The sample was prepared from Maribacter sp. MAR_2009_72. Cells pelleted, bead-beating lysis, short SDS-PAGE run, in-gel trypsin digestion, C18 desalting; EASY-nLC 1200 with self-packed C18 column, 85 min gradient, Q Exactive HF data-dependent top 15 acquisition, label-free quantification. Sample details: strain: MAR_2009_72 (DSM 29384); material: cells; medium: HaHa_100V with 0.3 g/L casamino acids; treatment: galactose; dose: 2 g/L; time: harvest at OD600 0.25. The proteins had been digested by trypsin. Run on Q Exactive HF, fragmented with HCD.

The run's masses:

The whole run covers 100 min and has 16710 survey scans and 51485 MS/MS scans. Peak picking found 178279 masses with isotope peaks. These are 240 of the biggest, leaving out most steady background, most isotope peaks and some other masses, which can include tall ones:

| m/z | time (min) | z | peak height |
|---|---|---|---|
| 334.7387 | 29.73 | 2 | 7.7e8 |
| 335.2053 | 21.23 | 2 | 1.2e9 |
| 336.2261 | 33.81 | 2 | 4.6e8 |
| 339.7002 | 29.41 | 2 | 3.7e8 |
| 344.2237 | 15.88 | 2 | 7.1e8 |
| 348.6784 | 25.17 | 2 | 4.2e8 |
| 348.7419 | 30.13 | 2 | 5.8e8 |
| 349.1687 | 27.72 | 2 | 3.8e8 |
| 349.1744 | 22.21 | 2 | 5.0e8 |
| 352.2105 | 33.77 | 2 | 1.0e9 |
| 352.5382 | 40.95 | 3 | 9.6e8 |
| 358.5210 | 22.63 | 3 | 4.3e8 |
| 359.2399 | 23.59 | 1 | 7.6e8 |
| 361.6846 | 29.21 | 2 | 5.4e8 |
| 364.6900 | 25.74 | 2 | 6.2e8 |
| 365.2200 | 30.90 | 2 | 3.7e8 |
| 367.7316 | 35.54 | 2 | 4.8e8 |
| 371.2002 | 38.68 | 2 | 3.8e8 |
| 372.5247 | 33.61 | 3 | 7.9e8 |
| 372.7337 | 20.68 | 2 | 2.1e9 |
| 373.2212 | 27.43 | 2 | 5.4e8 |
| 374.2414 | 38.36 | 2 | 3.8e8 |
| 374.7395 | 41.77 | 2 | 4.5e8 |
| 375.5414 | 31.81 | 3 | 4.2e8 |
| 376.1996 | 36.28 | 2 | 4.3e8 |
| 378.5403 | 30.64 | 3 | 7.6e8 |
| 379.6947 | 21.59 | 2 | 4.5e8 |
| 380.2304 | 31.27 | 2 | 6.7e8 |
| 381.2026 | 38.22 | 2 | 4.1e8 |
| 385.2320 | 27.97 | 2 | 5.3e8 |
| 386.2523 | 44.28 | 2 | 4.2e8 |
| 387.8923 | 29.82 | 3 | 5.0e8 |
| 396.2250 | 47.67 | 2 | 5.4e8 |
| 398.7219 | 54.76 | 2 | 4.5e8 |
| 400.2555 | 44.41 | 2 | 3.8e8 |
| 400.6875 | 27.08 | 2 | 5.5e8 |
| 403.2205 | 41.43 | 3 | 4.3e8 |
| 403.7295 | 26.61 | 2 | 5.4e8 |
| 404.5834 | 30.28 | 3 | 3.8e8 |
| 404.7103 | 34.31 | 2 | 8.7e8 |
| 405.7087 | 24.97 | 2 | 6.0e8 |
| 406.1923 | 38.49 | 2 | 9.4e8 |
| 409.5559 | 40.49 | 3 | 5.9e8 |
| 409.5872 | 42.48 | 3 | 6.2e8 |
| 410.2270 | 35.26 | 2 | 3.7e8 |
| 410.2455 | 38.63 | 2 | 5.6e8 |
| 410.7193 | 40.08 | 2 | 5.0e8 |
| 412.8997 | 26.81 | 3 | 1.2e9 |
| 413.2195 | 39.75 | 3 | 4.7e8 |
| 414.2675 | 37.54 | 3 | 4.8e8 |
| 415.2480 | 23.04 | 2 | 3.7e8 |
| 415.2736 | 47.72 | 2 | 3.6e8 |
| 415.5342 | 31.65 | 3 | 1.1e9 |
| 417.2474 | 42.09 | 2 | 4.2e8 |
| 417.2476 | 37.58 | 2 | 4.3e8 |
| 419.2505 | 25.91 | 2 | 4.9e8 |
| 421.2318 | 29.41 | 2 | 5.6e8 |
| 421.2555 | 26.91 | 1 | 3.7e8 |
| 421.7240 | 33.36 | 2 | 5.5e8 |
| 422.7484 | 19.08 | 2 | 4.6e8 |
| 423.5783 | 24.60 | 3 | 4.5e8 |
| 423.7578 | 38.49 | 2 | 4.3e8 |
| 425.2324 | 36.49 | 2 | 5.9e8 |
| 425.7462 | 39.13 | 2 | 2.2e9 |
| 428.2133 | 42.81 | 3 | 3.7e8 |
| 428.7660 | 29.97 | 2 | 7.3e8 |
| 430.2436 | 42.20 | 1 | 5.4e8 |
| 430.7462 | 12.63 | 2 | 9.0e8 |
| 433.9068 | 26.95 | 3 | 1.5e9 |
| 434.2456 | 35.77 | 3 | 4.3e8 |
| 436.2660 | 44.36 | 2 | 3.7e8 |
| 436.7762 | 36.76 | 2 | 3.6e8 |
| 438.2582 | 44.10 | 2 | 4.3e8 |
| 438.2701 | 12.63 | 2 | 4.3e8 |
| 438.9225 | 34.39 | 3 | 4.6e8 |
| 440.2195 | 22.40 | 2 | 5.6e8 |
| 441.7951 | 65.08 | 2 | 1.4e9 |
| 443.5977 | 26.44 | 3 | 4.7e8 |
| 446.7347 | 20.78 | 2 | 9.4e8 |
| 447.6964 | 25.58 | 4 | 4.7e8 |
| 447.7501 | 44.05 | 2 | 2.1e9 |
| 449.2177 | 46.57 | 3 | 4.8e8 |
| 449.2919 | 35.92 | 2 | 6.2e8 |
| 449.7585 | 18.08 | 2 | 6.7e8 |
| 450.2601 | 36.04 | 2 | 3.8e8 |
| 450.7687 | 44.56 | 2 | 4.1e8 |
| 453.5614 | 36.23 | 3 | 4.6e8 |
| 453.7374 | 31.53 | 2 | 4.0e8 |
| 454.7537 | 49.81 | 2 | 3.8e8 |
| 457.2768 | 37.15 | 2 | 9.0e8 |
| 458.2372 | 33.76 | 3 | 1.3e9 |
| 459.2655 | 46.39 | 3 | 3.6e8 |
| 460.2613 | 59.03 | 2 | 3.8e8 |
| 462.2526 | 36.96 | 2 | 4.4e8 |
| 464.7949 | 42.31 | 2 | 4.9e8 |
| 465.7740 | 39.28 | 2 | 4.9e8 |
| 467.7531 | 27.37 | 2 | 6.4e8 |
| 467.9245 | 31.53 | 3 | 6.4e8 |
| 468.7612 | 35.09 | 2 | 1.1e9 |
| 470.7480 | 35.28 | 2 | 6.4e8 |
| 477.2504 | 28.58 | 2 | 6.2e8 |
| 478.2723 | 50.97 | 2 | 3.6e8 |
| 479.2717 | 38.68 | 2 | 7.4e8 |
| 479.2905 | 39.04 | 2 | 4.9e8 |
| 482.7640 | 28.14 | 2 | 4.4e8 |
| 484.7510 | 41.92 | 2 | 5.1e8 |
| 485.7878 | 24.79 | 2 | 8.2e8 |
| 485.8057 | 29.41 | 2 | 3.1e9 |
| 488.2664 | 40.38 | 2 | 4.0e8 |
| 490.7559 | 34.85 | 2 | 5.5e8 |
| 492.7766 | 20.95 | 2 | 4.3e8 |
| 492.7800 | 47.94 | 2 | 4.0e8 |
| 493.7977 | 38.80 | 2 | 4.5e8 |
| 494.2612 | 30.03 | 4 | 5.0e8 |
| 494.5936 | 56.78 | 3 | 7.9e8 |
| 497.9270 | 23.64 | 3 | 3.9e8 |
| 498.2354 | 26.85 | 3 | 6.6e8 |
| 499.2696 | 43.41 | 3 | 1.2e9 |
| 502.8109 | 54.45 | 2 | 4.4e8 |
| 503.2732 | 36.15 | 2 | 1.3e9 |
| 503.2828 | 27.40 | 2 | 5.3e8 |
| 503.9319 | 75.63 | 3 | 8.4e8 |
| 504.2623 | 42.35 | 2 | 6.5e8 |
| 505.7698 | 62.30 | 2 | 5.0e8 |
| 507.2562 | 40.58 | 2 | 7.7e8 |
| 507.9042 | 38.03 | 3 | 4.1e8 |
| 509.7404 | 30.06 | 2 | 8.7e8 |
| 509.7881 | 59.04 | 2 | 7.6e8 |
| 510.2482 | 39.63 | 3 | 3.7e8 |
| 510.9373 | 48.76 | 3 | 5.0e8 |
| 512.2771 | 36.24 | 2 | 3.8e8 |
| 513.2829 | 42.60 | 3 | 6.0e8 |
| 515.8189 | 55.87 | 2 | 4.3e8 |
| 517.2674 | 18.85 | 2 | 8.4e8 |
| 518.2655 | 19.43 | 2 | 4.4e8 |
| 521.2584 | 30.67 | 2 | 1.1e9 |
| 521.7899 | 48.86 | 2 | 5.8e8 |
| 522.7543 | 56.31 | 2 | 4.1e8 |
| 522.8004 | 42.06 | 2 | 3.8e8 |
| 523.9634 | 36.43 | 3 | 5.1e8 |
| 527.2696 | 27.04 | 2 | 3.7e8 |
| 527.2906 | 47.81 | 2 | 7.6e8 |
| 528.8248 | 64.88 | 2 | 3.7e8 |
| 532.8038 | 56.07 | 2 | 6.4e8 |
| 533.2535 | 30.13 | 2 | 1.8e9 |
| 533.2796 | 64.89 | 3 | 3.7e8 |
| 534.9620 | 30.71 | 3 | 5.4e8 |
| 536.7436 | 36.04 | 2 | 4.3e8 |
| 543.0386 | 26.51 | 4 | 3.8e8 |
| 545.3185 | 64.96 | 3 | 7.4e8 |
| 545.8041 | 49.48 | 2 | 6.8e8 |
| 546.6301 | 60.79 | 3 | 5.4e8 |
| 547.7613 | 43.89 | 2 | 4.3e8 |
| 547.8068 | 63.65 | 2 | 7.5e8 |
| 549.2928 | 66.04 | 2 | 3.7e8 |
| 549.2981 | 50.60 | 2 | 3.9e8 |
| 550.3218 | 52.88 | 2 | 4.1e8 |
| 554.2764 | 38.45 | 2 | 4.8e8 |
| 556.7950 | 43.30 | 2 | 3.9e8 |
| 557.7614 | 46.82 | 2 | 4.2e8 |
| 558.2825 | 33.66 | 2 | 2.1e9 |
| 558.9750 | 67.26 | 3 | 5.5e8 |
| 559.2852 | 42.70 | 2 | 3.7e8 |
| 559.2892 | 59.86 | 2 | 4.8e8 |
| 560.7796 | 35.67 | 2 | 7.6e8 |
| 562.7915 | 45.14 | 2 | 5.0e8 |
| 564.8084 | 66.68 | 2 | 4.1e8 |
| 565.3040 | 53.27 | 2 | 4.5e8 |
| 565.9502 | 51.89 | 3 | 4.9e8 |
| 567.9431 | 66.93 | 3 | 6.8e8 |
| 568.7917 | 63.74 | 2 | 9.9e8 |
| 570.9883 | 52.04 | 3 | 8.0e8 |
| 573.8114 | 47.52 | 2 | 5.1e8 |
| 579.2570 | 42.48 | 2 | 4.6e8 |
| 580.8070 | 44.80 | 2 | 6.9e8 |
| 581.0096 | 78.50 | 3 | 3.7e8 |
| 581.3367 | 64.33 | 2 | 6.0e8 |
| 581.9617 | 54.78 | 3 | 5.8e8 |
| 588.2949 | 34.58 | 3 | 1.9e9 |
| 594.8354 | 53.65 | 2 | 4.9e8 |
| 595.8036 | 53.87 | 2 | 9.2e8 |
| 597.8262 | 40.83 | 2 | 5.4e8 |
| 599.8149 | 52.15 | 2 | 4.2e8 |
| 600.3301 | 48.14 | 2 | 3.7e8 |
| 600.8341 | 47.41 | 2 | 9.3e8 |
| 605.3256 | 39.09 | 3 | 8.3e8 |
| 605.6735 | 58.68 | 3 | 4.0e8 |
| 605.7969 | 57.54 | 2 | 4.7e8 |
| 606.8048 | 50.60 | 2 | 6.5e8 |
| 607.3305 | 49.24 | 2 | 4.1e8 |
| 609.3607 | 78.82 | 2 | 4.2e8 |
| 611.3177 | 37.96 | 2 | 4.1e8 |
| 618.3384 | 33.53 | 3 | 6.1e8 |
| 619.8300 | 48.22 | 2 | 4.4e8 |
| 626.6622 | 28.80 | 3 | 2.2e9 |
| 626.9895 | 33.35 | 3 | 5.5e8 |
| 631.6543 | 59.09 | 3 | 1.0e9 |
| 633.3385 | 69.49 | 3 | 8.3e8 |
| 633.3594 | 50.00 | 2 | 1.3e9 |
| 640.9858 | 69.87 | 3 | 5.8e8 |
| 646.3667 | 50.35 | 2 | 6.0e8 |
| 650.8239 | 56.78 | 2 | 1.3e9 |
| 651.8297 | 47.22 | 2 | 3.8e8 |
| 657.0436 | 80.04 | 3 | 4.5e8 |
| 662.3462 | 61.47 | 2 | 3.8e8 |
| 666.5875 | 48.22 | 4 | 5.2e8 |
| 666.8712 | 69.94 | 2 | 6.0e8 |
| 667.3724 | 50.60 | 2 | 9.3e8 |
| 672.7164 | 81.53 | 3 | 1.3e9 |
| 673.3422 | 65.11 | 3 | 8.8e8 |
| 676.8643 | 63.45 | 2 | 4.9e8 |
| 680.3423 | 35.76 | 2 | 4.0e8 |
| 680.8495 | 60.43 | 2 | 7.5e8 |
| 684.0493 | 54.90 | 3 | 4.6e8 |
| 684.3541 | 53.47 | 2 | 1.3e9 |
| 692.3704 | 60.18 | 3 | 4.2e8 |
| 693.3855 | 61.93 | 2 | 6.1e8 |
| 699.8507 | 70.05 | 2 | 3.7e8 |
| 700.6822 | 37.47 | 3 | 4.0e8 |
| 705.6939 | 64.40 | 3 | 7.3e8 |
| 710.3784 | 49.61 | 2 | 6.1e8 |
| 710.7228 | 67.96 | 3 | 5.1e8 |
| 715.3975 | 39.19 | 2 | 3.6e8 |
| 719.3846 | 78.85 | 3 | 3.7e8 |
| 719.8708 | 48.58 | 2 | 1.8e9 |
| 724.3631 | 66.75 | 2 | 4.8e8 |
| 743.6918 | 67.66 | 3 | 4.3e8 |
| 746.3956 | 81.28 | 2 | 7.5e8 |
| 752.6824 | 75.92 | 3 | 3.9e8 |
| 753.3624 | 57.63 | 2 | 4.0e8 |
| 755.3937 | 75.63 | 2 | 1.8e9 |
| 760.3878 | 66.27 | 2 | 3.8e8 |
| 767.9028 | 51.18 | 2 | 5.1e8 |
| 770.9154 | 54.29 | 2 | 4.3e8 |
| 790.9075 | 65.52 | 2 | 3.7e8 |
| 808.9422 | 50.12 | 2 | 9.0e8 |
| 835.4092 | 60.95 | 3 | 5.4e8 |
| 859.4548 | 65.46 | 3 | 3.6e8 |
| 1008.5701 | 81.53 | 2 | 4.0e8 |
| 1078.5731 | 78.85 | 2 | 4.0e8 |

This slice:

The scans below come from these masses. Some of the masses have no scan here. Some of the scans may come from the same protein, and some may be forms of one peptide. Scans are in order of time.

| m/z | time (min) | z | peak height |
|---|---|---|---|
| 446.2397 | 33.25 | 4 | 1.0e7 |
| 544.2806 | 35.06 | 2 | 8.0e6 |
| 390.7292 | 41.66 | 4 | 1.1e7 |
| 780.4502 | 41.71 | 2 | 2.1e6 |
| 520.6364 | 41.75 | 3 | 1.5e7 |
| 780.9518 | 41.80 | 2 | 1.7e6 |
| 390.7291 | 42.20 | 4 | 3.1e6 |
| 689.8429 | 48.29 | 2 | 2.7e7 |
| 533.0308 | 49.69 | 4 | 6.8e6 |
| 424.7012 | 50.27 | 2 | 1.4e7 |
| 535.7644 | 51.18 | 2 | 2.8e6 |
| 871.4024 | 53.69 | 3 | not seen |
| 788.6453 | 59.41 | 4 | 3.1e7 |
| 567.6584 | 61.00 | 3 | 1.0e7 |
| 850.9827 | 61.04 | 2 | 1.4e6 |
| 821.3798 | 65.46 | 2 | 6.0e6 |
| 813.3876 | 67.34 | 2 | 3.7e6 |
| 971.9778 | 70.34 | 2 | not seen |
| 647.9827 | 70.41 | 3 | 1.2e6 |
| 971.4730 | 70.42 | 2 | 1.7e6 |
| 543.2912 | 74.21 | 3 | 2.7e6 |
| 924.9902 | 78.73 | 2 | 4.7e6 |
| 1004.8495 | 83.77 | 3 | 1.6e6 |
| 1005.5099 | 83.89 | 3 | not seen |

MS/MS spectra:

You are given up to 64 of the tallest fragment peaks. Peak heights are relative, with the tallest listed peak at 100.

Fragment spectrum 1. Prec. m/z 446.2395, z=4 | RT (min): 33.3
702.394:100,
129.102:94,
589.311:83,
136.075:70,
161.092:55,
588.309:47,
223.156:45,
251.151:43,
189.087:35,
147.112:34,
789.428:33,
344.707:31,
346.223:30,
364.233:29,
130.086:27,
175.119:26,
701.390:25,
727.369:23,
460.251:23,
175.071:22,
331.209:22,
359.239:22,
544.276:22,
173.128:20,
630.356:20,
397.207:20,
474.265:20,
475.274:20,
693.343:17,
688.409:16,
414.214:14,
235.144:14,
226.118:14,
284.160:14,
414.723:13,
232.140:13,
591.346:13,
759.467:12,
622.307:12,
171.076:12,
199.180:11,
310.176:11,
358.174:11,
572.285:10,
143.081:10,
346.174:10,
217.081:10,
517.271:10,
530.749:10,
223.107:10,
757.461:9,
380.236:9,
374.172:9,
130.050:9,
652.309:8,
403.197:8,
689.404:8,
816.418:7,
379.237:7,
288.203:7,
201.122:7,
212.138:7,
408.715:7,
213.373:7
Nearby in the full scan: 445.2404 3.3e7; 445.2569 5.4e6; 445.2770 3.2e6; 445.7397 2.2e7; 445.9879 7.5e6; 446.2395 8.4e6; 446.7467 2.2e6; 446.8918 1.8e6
Peptide call: HILIDKDESGKFSYK picked at isotope +2 (99%)
Peak identities:
147.112: y1 +K
310.176: y2 +Y
397.207: y3 +S
544.276: y4 +F
816.418: y7 +SGK
408.715: y7++
530.749: y9++ +DE
652.309: y11++ +DK
251.151: b2 +HI
364.233: b3 +L
129.102: y1-H2O
130.086: y1-NH3
346.223: b3-H2O
517.271: b9-H2O++
727.369: b13-NH3++
223.156: a2
136.075: immonium Y

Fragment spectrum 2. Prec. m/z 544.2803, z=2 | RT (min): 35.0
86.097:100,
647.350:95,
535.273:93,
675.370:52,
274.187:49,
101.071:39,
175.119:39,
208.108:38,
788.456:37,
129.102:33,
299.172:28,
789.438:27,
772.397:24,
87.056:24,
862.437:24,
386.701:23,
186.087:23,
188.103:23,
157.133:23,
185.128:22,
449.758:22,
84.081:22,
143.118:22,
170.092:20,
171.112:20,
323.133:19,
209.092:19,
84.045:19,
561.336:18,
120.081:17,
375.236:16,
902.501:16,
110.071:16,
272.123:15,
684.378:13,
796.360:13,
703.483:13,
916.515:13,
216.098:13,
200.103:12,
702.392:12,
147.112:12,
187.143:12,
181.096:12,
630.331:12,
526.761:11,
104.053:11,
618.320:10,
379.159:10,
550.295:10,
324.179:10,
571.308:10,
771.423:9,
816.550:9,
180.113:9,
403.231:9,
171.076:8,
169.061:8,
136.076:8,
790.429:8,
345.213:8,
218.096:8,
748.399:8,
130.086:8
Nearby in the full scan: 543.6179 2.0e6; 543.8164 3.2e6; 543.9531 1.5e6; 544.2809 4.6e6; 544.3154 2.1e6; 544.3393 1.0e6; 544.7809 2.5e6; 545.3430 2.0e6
Peptide call: QPNTPFEVR (99%)
Peak identities:
175.119: y1 +R
274.187: y2 +V
403.231: y3 +E
550.295: y4 +F
647.350: y5 +P
324.179: y5++
748.399: y6 +T
862.437: y7 +N
630.331: y5-NH3
208.108: b2-H2O
209.092: b2-NH3
323.133: b3-NH3
796.360: b7-H2O
101.071: a1
535.273: p-H2O++
84.045: immonium E-H2O
87.056: immonium N
120.081: immonium F

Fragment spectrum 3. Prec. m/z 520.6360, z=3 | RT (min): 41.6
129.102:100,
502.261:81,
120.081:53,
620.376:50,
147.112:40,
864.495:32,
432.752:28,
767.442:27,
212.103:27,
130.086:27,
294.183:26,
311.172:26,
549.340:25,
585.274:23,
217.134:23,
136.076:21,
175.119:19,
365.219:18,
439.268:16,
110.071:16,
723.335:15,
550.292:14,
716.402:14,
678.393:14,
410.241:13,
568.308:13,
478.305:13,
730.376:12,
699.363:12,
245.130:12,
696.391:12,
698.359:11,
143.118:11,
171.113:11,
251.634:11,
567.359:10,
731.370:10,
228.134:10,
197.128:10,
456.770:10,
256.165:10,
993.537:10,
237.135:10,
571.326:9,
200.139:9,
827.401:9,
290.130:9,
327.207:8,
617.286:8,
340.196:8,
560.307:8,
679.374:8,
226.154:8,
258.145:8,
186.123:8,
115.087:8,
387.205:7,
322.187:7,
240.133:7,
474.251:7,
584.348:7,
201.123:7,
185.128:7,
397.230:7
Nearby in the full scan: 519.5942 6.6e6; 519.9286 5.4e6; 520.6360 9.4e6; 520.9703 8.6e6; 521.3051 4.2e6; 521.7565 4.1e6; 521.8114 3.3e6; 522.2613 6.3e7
Peptide call: KPNVKEPFAALAFK (99%)
Peak identities:
147.112: y1 +K
294.183: y2 +F
365.219: y3 +A
478.305: y4 +L
549.340: y5 +A
620.376: y6 +A
767.442: y7 +F
864.495: y8 +P
432.752: y8++
993.537: y9 +E
716.402: y13++
226.154: b2 +KP
340.196: b3 +N
439.268: b4 +V
567.359: b5 +K
397.230: b7++ +EP
129.102: y1-H2O
130.086: y1-NH3
322.187: b3-H2O
678.393: b6-H2O
679.374: b6-NH3
185.128: internal AL
212.103: internal PN
217.134: internal PF-CO
240.133: internal KE-H2O
245.130: internal PF
256.165: internal AAL
258.145: internal KE
311.172: internal PNV
387.205: internal PFAA
502.261: internal KEPF
568.308: internal PNVKE
571.326: internal PFAALA
120.081: immonium F

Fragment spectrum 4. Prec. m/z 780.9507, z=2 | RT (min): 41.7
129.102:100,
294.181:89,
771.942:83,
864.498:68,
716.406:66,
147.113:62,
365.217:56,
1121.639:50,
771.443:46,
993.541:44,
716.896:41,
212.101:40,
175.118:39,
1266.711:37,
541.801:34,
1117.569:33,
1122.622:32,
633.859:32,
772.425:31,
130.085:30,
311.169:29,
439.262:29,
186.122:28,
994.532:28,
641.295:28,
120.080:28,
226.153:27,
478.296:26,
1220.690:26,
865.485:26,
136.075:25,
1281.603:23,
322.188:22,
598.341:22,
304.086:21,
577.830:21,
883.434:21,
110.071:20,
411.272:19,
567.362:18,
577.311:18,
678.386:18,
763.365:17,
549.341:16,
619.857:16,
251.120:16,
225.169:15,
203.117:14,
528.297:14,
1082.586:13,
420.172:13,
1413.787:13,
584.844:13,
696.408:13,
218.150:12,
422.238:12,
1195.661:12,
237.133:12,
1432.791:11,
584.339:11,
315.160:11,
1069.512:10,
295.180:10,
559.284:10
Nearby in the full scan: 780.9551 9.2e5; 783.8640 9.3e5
Peptide call: KPNVKEPFAALAFK picked at isotope +1 (99%)
Peak identities:
147.113: y1 +K
294.181: y2 +F
365.217: y3 +A
478.296: y4 +L
549.341: y5 +A
864.498: y8 +PFA
993.541: y9 +E
1121.639: y10 +K
1220.690: y11 +V
716.406: y13++ +PN
226.153: b2 +KP
439.262: b4 +NV
567.362: b5 +K
696.408: b6 +E
1082.586: b10
541.801: b10++
1195.661: b11 +L
598.341: b11++
1266.711: b12 +A
633.859: b12++
1413.787: b13 +F
129.102: y1-H2O
130.085: y1-NH3
322.188: b3-H2O
422.238: b4-NH3
678.386: b6-H2O
994.532: b9-NH3
411.272: a4
771.443: p-H2O++
771.942: p-NH3++
212.101: internal PN
311.169: internal PNV
120.080: immonium F

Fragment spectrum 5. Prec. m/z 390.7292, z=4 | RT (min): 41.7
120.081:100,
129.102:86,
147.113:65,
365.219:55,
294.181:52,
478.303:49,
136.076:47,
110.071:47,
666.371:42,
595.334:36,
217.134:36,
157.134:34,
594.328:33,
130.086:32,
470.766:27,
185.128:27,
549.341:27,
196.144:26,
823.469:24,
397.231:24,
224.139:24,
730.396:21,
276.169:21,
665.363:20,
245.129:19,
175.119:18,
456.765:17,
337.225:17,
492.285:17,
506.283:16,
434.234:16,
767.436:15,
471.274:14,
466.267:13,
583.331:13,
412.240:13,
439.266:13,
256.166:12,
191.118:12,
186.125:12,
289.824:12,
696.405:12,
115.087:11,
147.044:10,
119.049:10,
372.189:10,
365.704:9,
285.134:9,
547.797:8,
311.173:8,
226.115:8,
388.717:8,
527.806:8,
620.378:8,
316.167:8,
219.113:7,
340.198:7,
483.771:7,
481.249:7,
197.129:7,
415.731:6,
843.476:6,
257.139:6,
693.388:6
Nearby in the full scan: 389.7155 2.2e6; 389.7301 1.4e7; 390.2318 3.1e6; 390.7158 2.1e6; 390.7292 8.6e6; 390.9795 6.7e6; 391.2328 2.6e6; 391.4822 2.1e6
Same neutral mass as scan 3, at another charge and at about the same time. The peaks in common include that scan's b7++, y1, y2, y3, y4, y5, y6 and y7.
Peptide call: KPNVKEPFAALAFK (99%)
Peak identities:
147.113: y1 +K
294.181: y2 +F
365.219: y3 +A
478.303: y4 +L
549.341: y5 +A
620.378: y6 +A
767.436: y7 +F
340.198: b3 +KPN
439.266: b4 +V
696.405: b6 +KE
397.231: b7++ +P
470.766: b8++ +F
506.283: b9++ +A
129.102: y1-H2O
130.086: y1-NH3
276.169: y2-H2O
388.717: b7-NH3++
256.166: internal AAL
311.173: internal PNV
316.167: internal PFA
665.363: internal PNVKEP
120.081: immonium F

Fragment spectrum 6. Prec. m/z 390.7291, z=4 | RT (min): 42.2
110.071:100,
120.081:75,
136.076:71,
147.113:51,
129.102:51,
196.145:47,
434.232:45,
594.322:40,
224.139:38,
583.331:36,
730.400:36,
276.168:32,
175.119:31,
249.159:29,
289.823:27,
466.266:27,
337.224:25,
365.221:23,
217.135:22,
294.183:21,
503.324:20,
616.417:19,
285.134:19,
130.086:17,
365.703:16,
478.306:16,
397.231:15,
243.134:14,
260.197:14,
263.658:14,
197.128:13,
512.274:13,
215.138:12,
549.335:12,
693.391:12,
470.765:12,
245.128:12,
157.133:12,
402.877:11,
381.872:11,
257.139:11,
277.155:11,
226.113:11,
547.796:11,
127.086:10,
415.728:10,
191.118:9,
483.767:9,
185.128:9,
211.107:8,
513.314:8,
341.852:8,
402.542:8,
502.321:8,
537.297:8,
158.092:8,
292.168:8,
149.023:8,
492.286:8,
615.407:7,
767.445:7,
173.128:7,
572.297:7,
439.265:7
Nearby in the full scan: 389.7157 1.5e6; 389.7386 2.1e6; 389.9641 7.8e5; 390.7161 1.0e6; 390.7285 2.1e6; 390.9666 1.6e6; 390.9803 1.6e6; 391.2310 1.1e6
The same precursor as scan 5. Shared peaks include scan 5's b7++, b8++, y1, y2, y3, y4, y5 and y7.
Peptide call: KPNVKEPFAALAFK (99%)
Peak identities:
147.113: y1 +K
294.183: y2 +F
365.221: y3 +A
478.306: y4 +L
549.335: y5 +A
767.445: y7 +FA
439.265: b4
397.231: b7++ +KEP
470.765: b8++ +F
129.102: y1-H2O
130.086: y1-NH3
276.168: y2-H2O
277.155: y2-NH3
120.081: immonium F

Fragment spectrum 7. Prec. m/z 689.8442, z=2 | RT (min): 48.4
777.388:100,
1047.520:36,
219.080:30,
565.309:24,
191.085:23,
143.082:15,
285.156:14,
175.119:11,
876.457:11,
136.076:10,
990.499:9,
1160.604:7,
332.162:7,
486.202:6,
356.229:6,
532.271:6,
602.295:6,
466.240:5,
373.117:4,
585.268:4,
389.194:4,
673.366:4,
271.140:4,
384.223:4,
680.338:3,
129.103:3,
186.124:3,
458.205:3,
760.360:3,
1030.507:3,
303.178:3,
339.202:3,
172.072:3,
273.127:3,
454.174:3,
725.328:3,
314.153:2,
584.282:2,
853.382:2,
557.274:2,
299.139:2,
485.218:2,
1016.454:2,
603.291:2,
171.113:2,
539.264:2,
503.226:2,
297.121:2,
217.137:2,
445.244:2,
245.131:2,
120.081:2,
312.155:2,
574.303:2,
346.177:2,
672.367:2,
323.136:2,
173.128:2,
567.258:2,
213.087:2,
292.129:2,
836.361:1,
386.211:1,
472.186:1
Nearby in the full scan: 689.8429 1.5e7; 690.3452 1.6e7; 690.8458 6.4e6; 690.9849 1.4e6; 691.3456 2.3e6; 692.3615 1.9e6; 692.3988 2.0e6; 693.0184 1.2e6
Peptide call: SMIGNVPDVYQR (99%)
Peak identities:
175.119: y1 +R
303.178: y2 +Q
466.240: y3 +Y
565.309: y4 +V
680.338: y5 +D
777.388: y6 +P
389.194: y6++
876.457: y7 +V
990.499: y8 +N
1047.520: y9 +G
1160.604: y10 +I
219.080: b2 +SM
332.162: b3 +I
503.226: b5 +GN
602.295: b6 +V
760.360: y6-NH3
314.153: b3-H2O
485.218: b5-H2O
486.202: b5-NH3
584.282: b6-H2O
585.268: b6-NH3
191.085: a2
574.303: a6
171.113: internal IG
172.072: internal GN
213.087: internal PD
217.137: internal MI-CO
245.131: internal MI
271.140: internal GNV
285.156: internal IGN
292.129: internal YQ
312.155: internal VPD
384.223: internal IGNV
136.076: immonium Y
Probably mixed in: LSYYQADMNFK, charge 2, m/z 690.32; its peaks: y4 539.264, y6 725.328, y7 853.382, y8 1016.454

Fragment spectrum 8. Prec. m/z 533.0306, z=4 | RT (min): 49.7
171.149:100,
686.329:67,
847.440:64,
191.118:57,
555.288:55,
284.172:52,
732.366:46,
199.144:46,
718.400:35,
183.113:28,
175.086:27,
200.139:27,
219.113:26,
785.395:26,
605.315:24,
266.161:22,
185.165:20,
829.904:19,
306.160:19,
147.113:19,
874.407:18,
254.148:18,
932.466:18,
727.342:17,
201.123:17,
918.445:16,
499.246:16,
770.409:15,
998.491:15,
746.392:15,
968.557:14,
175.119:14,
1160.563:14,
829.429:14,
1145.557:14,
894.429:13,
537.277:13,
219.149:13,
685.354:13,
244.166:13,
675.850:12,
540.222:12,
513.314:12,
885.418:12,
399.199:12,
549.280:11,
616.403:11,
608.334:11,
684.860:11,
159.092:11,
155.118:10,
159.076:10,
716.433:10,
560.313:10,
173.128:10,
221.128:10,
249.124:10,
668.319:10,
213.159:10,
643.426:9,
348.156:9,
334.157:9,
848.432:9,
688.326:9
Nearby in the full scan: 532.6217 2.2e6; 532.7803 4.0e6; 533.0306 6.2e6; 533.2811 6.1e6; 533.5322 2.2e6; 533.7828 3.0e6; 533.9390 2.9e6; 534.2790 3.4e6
Peptide call: no reliable match

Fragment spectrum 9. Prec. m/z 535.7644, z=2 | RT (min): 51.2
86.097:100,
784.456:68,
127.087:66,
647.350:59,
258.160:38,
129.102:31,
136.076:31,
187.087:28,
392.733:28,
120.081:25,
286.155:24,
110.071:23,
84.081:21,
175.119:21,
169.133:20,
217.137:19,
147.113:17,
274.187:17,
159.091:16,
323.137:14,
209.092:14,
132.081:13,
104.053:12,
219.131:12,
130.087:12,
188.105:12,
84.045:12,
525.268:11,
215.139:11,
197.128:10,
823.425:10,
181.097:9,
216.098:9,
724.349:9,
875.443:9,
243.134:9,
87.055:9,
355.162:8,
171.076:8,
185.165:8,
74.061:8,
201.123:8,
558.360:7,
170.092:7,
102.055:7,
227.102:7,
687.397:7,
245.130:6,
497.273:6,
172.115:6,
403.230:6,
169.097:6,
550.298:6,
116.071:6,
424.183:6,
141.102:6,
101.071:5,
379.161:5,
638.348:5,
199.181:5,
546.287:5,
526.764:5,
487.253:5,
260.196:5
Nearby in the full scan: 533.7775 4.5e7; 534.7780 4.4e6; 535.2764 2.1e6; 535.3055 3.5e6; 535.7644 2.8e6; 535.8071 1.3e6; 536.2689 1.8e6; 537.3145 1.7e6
Compared with scan 2, this peptide measures about 17.03 Da lighter. The peaks in common include that scan's y1, y2, y3, y4 and y5.
Peptide call: [-17.0265]-QPNTPFEVR (90%)
Peak identities:
175.119: y1 +R
274.187: y2 +V
403.230: y3 +E
550.298: y4 +F
647.350: y5 +P
209.092: b2 +[-17.0265]-QP
323.137: b3 +N
424.183: b4 +T
84.045: a1
181.097: a2
526.764: p-H2O++
74.061: immonium T
87.055: immonium N
101.071: immonium Q
102.055: immonium E
120.081: immonium F

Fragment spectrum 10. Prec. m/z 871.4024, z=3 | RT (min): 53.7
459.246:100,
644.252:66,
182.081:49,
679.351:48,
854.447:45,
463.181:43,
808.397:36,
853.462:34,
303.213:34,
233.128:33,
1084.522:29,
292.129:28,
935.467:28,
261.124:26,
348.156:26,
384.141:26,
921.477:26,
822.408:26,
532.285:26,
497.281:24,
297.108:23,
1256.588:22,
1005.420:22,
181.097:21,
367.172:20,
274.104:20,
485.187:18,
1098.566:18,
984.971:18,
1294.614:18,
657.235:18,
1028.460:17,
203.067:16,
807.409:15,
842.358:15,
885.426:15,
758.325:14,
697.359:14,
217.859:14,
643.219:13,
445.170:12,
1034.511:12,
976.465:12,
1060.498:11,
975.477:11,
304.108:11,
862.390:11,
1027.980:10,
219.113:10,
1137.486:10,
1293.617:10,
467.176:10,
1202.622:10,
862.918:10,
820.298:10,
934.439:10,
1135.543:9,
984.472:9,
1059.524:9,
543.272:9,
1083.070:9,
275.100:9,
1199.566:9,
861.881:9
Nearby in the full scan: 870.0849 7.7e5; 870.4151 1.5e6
Peptide call: no confident match

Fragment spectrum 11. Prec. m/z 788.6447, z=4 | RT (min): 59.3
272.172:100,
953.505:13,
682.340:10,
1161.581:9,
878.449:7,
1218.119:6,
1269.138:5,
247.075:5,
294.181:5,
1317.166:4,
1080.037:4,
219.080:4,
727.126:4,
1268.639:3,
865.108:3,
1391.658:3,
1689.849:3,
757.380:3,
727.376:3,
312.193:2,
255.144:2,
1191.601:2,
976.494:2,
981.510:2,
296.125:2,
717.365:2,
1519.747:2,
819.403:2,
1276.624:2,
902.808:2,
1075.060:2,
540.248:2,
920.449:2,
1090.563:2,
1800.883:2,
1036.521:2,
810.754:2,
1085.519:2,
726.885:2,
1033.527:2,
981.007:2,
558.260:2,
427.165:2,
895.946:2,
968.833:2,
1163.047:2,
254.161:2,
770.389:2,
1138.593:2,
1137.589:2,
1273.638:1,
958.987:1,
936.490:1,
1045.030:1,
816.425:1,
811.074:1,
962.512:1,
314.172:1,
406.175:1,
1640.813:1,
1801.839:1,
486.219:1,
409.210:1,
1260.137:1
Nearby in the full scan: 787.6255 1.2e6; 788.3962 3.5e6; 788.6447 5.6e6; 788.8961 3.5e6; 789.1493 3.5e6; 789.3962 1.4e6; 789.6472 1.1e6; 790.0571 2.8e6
Peptide call: MDPTLYNQVQGLKDNEITHPVLEQDPR picked at isotope +1 (90%)
Peak identities:
272.172: y2 +PR
757.380: y6
953.505: y8 +PV
1090.563: y9 +H
1191.601: y10 +T
717.365: y12++ +EI
895.946: y15++ +KDN
981.007: y17++ +GL
1045.030: y18++ +Q
810.754: y21+++ +NQV
865.108: y22+++ +Y
902.808: y23+++ +L
936.490: y24+++ +T
968.833: y25+++ +P
247.075: b2 +MD
558.260: b5 +PTL
254.161: y2-H2O
255.144: y2-NH3
1036.521: y18-NH3++
427.165: b4-H2O
540.248: b5-H2O
219.080: a2
294.181: internal PTL-H2O
312.193: internal PTL
486.219: internal LEQD
682.340: internal PVLEQD
981.510: y17++ isotope

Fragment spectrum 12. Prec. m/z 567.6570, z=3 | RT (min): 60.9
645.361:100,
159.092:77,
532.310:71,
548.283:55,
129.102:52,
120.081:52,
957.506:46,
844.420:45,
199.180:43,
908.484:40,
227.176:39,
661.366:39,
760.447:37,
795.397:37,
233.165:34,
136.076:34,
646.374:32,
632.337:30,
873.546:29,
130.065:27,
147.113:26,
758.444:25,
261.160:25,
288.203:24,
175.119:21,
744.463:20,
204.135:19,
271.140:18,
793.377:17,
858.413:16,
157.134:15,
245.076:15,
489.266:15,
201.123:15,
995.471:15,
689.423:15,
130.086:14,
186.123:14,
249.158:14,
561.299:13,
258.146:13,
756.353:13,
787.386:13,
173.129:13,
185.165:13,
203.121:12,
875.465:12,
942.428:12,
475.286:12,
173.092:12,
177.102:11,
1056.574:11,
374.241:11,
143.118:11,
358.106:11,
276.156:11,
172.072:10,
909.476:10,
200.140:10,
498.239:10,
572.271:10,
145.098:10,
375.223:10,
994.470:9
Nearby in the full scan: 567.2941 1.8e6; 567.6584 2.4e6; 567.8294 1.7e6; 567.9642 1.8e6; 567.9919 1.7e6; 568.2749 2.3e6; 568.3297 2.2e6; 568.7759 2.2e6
Peptide call: GFDKPEIGIVLGTGLGK (99%)
Peak identities:
147.113: y1 +K
204.135: y2 +G
374.241: y4 +GL
475.286: y5 +T
532.310: y6 +G
744.463: y8 +VL
844.420: b8
957.506: b9 +I
1056.574: b10 +V
129.102: y1-H2O
130.086: y1-NH3
186.123: y2-H2O
258.146: y6-NH3++
177.102: a2
120.081: immonium F
Probably mixed in: ATGNLDPSWLGVNVEK, charge 3, m/z 567.29; its peaks: b2 173.092, y2 276.156, y3 375.223, y4 489.266, b6 572.271, y6 645.361, b8 756.353, y7 758.444, b9 942.428

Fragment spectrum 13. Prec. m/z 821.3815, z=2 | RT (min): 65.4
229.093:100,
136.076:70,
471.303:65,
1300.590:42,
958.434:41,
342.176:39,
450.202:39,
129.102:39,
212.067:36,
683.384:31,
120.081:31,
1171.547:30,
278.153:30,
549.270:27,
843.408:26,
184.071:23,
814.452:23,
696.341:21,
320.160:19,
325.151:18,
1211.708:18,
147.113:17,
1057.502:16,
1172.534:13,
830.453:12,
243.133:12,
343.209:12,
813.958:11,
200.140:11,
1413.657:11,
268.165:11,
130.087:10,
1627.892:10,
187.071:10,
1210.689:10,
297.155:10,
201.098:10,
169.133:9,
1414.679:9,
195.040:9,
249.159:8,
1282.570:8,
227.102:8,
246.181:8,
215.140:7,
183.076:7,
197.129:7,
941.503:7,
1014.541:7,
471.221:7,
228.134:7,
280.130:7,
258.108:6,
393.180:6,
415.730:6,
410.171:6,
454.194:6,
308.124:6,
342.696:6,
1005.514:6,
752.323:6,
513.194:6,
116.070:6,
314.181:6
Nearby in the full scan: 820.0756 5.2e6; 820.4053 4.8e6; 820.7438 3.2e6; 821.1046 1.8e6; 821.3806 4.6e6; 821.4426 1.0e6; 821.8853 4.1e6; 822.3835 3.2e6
Peptide call: NNIENVDFFVGDMK (99%)
Peak identities:
147.113: y1 +K
278.153: y2 +M
393.180: y3 +D
450.202: y4 +G
549.270: y5 +V
696.341: y6 +F
843.408: y7 +F
958.434: y8 +D
1057.502: y9 +V
1171.547: y10 +N
1300.590: y11 +E
229.093: b2 +NN
342.176: b3 +I
471.221: b4 +E
129.102: y1-H2O
130.087: y1-NH3
1282.570: y11-H2O
212.067: b2-NH3
325.151: b3-NH3
454.194: b4-NH3
201.098: a2
314.181: a3
200.140: internal NI-CO
215.140: internal IE-CO
228.134: internal NI
243.133: internal IE
410.171: internal DFF
120.081: immonium F

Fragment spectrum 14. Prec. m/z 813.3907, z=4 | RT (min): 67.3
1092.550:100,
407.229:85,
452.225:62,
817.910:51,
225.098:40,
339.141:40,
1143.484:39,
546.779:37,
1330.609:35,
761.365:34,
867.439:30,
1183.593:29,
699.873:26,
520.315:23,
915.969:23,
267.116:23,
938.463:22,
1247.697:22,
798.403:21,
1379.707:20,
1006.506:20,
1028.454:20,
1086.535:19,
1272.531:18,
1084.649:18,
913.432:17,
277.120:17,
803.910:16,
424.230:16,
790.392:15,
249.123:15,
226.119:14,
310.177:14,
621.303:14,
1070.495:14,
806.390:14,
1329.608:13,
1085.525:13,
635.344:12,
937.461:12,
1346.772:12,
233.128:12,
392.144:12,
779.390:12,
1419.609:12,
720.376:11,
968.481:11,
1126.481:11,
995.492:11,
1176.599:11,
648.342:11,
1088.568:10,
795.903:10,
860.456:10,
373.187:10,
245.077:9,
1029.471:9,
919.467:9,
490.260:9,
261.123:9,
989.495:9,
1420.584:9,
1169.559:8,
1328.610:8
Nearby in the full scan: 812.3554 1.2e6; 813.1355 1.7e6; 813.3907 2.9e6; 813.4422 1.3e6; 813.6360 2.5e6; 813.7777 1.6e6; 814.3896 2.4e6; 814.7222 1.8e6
Peptide call: SHNIPVMVQYTHNLPVFEDDDYDLPYK picked at isotope +1 (99%)
Peak identities:
310.177: y2 +YK
407.229: y3 +P
520.315: y4 +L
635.344: y5 +D
798.403: y6 +Y
913.432: y7 +D
1028.454: y8 +D
1143.484: y9 +D
1272.531: y10 +E
1419.609: y11 +F
225.098: b2 +SH
339.141: b3 +N
452.225: b4 +I
648.342: b6 +PV
779.390: b7 +M
1006.506: b9 +VQ
1169.559: b10 +Y
761.365: b13++ +THN
817.910: b14++ +L
915.969: b16++ +PV
989.495: b17++ +F
860.456: b8-H2O
424.230: a4
233.128: internal PY-CO
245.077: internal ED
249.123: internal FE-CO
261.123: internal PY
277.120: internal FE
392.144: internal FED

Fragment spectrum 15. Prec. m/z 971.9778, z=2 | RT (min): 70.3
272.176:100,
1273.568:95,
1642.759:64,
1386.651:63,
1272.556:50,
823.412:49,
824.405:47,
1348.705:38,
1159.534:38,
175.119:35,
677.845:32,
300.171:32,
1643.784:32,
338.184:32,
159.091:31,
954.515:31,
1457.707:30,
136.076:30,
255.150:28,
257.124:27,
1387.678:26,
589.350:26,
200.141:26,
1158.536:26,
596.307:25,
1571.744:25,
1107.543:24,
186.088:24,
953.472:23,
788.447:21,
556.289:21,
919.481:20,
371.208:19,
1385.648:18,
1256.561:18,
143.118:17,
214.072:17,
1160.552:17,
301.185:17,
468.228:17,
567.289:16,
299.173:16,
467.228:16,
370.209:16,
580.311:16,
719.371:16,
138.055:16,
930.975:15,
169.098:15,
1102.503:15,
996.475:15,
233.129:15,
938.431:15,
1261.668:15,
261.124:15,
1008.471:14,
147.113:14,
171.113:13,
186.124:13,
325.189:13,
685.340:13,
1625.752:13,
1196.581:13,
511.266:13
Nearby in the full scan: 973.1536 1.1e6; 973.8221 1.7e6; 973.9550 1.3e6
Peptide call: WIANAIN[+0.9840]GYDGWIEYR picked at isotope +1 (45%); or WIANAINGYDGWIEYR picked at isotope +2 (40%)
The extra dalton could be deamidation or an isotope peak.
Peak identities (top candidate):
175.119: y1 +R
338.184: y2 +Y
467.228: y3 +E
580.311: y4 +I
823.412: y6 +GW
938.431: y7 +D
1158.536: y9 +GY
1273.568: y10 +N[+0.9840]
1386.651: y11 +I
1642.759: y14 +ANA
300.171: b2 +WI
371.208: b3 +A
556.289: b5 +NA
1625.752: y14-NH3
468.228: b4-NH3
824.405: b8-NH3
1102.503: b10-NH3
1457.707: b13-H2O
272.176: a2
186.088: internal AN
257.124: internal ANA
299.173: internal IAN
370.209: internal IANA
136.076: immonium Y
159.091: immonium W
1159.534: y9 isotope

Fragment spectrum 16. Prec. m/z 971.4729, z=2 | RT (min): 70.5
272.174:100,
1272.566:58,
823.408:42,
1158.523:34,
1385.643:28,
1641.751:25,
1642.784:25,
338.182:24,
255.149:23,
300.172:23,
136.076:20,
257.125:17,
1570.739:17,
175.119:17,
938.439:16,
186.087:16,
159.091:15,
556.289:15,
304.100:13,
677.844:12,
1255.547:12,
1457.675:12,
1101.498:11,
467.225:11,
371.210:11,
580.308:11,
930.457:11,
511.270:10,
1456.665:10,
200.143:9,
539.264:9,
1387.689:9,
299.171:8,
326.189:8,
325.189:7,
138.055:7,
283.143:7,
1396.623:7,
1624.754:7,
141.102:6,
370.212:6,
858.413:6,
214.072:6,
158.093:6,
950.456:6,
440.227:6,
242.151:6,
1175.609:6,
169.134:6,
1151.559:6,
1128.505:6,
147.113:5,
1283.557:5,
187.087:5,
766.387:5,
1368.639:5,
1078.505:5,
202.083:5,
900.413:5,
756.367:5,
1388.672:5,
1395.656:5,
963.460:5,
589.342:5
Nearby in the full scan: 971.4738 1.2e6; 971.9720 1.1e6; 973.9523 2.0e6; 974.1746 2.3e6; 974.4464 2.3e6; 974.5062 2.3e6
Peptide call: WIANAINGYDGWIEYR picked at isotope +1 (99%)
Peak identities:
175.119: y1 +R
338.182: y2 +Y
467.225: y3 +E
580.308: y4 +I
766.387: y5 +W
823.408: y6 +G
938.439: y7 +D
1101.498: y8 +Y
1158.523: y9 +G
1272.566: y10 +N
1385.643: y11 +I
1456.665: y12 +A
1570.739: y13 +N
1641.751: y14 +A
300.172: b2 +WI
371.210: b3 +A
556.289: b5 +NA
158.093: y1-NH3
1255.547: y10-NH3
1368.639: y11-NH3
1624.754: y14-NH3
539.264: b5-NH3
1457.675: b13-NH3
272.174: a2
186.087: internal AN
257.125: internal ANA
299.171: internal IAN
136.076: immonium Y
159.091: immonium W

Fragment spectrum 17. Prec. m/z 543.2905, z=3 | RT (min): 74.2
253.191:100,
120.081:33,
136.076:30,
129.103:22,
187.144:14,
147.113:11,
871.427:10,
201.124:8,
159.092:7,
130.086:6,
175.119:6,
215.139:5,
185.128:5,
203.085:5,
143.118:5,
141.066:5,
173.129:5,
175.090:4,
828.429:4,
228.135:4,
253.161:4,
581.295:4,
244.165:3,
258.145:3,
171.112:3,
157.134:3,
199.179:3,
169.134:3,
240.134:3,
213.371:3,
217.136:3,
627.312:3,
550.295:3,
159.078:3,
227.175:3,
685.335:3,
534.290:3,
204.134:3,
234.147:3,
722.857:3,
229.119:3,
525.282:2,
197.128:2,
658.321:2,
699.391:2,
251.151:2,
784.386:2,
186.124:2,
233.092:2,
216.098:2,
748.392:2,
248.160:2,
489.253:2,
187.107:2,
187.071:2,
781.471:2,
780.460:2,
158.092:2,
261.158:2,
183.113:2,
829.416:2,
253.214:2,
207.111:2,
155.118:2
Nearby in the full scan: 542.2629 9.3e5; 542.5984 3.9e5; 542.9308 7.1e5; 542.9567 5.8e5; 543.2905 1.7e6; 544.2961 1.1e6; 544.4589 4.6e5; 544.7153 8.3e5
Peptide call: unknown

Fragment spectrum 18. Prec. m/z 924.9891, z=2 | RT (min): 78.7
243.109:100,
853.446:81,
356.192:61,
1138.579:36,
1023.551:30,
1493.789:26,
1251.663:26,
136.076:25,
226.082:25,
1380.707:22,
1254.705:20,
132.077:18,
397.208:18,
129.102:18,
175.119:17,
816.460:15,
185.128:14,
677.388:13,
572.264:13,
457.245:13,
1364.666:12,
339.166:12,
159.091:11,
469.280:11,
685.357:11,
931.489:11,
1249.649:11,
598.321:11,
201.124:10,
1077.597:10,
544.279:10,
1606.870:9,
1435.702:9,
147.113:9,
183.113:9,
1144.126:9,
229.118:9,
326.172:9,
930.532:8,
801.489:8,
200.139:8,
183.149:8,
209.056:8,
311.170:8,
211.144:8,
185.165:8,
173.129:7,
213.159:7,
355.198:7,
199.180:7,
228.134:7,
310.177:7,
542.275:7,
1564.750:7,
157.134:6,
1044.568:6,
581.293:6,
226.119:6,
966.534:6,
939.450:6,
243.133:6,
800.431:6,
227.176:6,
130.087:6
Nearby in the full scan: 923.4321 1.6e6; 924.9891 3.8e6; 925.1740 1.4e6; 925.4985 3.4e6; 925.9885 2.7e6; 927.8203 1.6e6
Peptide call: NQILEIDGLPALDFYK (99%)
Peak identities:
147.113: y1 +K
310.177: y2 +Y
457.245: y3 +F
685.357: y5 +LD
853.446: y7 +PA
966.534: y8 +L
1023.551: y9 +G
1138.579: y10 +D
1251.663: y11 +I
1380.707: y12 +E
1493.789: y13 +L
1606.870: y14 +I
243.109: b2 +NQ
356.192: b3 +I
469.280: b4 +L
598.321: b5 +E
129.102: y1-H2O
130.087: y1-NH3
226.082: b2-NH3
339.166: b3-NH3
581.293: b5-NH3
157.134: internal AL-CO
183.149: internal LP-CO
185.128: internal AL
199.180: internal IL-CO
201.124: internal ID-CO
211.144: internal LP
227.176: internal IL
229.118: internal ID
243.133: internal LE
397.208: internal PALD
544.279: internal PALDF
136.076: immonium Y

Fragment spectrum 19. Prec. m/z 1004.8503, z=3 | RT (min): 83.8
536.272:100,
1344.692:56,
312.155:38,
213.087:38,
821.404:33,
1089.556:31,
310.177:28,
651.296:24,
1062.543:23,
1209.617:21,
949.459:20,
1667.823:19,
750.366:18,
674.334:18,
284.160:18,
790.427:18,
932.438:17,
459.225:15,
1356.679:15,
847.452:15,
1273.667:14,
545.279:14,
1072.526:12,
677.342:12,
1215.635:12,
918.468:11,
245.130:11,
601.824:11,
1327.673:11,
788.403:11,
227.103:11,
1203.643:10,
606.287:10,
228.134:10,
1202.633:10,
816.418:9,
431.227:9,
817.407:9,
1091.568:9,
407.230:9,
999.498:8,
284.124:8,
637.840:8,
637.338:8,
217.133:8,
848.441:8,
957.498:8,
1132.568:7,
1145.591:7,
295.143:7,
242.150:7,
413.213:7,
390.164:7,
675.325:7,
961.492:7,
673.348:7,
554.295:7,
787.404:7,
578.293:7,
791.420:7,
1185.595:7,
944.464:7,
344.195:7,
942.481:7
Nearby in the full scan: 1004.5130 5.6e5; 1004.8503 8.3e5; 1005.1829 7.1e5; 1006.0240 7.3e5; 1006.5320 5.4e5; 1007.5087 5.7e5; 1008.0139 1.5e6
Peptide call: FPFVWLGNQIAAPDVFFLQAVDPEYK picked at isotope +1 (98%)
Peak identities:
310.177: y2 +YK
536.272: y4 +PE
651.296: y5 +D
750.366: y6 +V
821.404: y7 +A
949.459: y8 +Q
1062.543: y9 +L
1209.617: y10 +F
1356.679: y11 +F
1667.823: y14 +PDV
245.130: b2 +FP
677.342: b5 +FVW
790.427: b6 +L
847.452: b7 +G
961.492: b8 +N
1089.556: b9 +Q
1202.633: b10 +I
1273.667: b11 +A
1344.692: b12 +A
932.438: y8-NH3
944.464: b8-NH3
1072.526: b9-NH3
1185.595: b10-NH3
1327.673: b12-NH3
217.133: a2
213.087: internal PD
227.103: internal PE
242.150: internal QI
284.124: internal APD
295.143: internal FF
312.155: internal PDV
344.195: internal PFV
390.164: internal PEY
413.213: internal LGNQ
459.225: internal PDVF
606.287: internal PDVFF
1203.643: b10 isotope

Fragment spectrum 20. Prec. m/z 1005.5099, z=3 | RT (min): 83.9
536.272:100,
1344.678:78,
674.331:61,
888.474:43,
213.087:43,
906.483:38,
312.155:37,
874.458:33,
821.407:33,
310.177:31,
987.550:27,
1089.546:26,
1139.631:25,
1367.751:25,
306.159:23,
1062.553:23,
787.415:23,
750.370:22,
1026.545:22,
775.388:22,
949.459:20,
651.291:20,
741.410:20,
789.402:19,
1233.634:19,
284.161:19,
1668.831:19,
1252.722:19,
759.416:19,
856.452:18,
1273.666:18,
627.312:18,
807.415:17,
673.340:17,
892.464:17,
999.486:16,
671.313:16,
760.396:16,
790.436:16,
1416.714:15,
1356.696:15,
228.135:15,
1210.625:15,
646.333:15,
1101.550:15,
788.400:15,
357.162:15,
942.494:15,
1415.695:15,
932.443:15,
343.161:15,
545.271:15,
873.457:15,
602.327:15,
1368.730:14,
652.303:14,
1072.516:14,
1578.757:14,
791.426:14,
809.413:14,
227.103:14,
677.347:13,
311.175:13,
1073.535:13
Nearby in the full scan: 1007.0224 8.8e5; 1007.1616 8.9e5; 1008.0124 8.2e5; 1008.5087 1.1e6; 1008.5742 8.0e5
Peptide call: FPFVWLGNQIAAPDVFFLQAVDPEYK picked at isotope +3 (75%); or FPFVWLGN[+0.9840]QIAAPDVFFLQAVDPEYK picked at isotope +2 (10%)
The extra dalton could be deamidation or an isotope peak.
Peak identities (top candidate):
310.177: y2 +YK
536.272: y4 +PE
651.291: y5 +D
750.370: y6 +V
821.407: y7 +A
949.459: y8 +Q
1062.553: y9 +L
1356.696: y11 +FF
677.347: b5
790.436: b6 +L
1089.546: b9 +GNQ
1273.666: b11 +IA
932.443: y8-NH3
1072.516: b9-NH3
312.155: internal PDV

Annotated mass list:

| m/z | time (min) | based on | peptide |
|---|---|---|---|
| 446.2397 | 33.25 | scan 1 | HILIDKDESGKFSYK picked at isotope +2 |
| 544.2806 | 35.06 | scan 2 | QPNTPFEVR |
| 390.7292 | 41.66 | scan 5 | KPNVKEPFAALAFK |
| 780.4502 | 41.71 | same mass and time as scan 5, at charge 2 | KPNVKEPFAALAFK |
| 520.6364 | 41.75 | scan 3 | KPNVKEPFAALAFK |
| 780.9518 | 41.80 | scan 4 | KPNVKEPFAALAFK picked at isotope +1 |
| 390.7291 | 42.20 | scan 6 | KPNVKEPFAALAFK |
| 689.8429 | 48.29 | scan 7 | SMIGNVPDVYQR |
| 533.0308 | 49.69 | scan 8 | not assigned |
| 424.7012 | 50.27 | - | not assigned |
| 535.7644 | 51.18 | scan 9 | [-17.0265]-QPNTPFEVR |
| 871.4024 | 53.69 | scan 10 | not assigned |
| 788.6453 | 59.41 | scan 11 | MDPTLYNQVQGLKDNEITHPVLEQDPR picked at isotope +1 |
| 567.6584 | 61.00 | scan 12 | GFDKPEIGIVLGTGLGK |
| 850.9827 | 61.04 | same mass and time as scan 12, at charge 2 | GFDKPEIGIVLGTGLGK |
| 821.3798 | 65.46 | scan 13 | NNIENVDFFVGDMK |
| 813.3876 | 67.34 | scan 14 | SHNIPVMVQYTHNLPVFEDDDYDLPYK picked at isotope +1 |
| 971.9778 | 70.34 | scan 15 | WIANAIN[+0.9840]GYDGWIEYR picked at isotope +1 (uncertain) |
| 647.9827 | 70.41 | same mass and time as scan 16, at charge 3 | WIANAINGYDGWIEYR picked at isotope +1 |
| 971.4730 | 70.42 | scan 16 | WIANAINGYDGWIEYR picked at isotope +1 |
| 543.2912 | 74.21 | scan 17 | not assigned |
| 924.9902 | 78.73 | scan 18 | NQILEIDGLPALDFYK |
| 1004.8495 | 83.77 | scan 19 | FPFVWLGNQIAAPDVFFLQAVDPEYK picked at isotope +1 |
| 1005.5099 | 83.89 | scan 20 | FPFVWLGNQIAAPDVFFLQAVDPEYK picked at isotope +3 (uncertain) |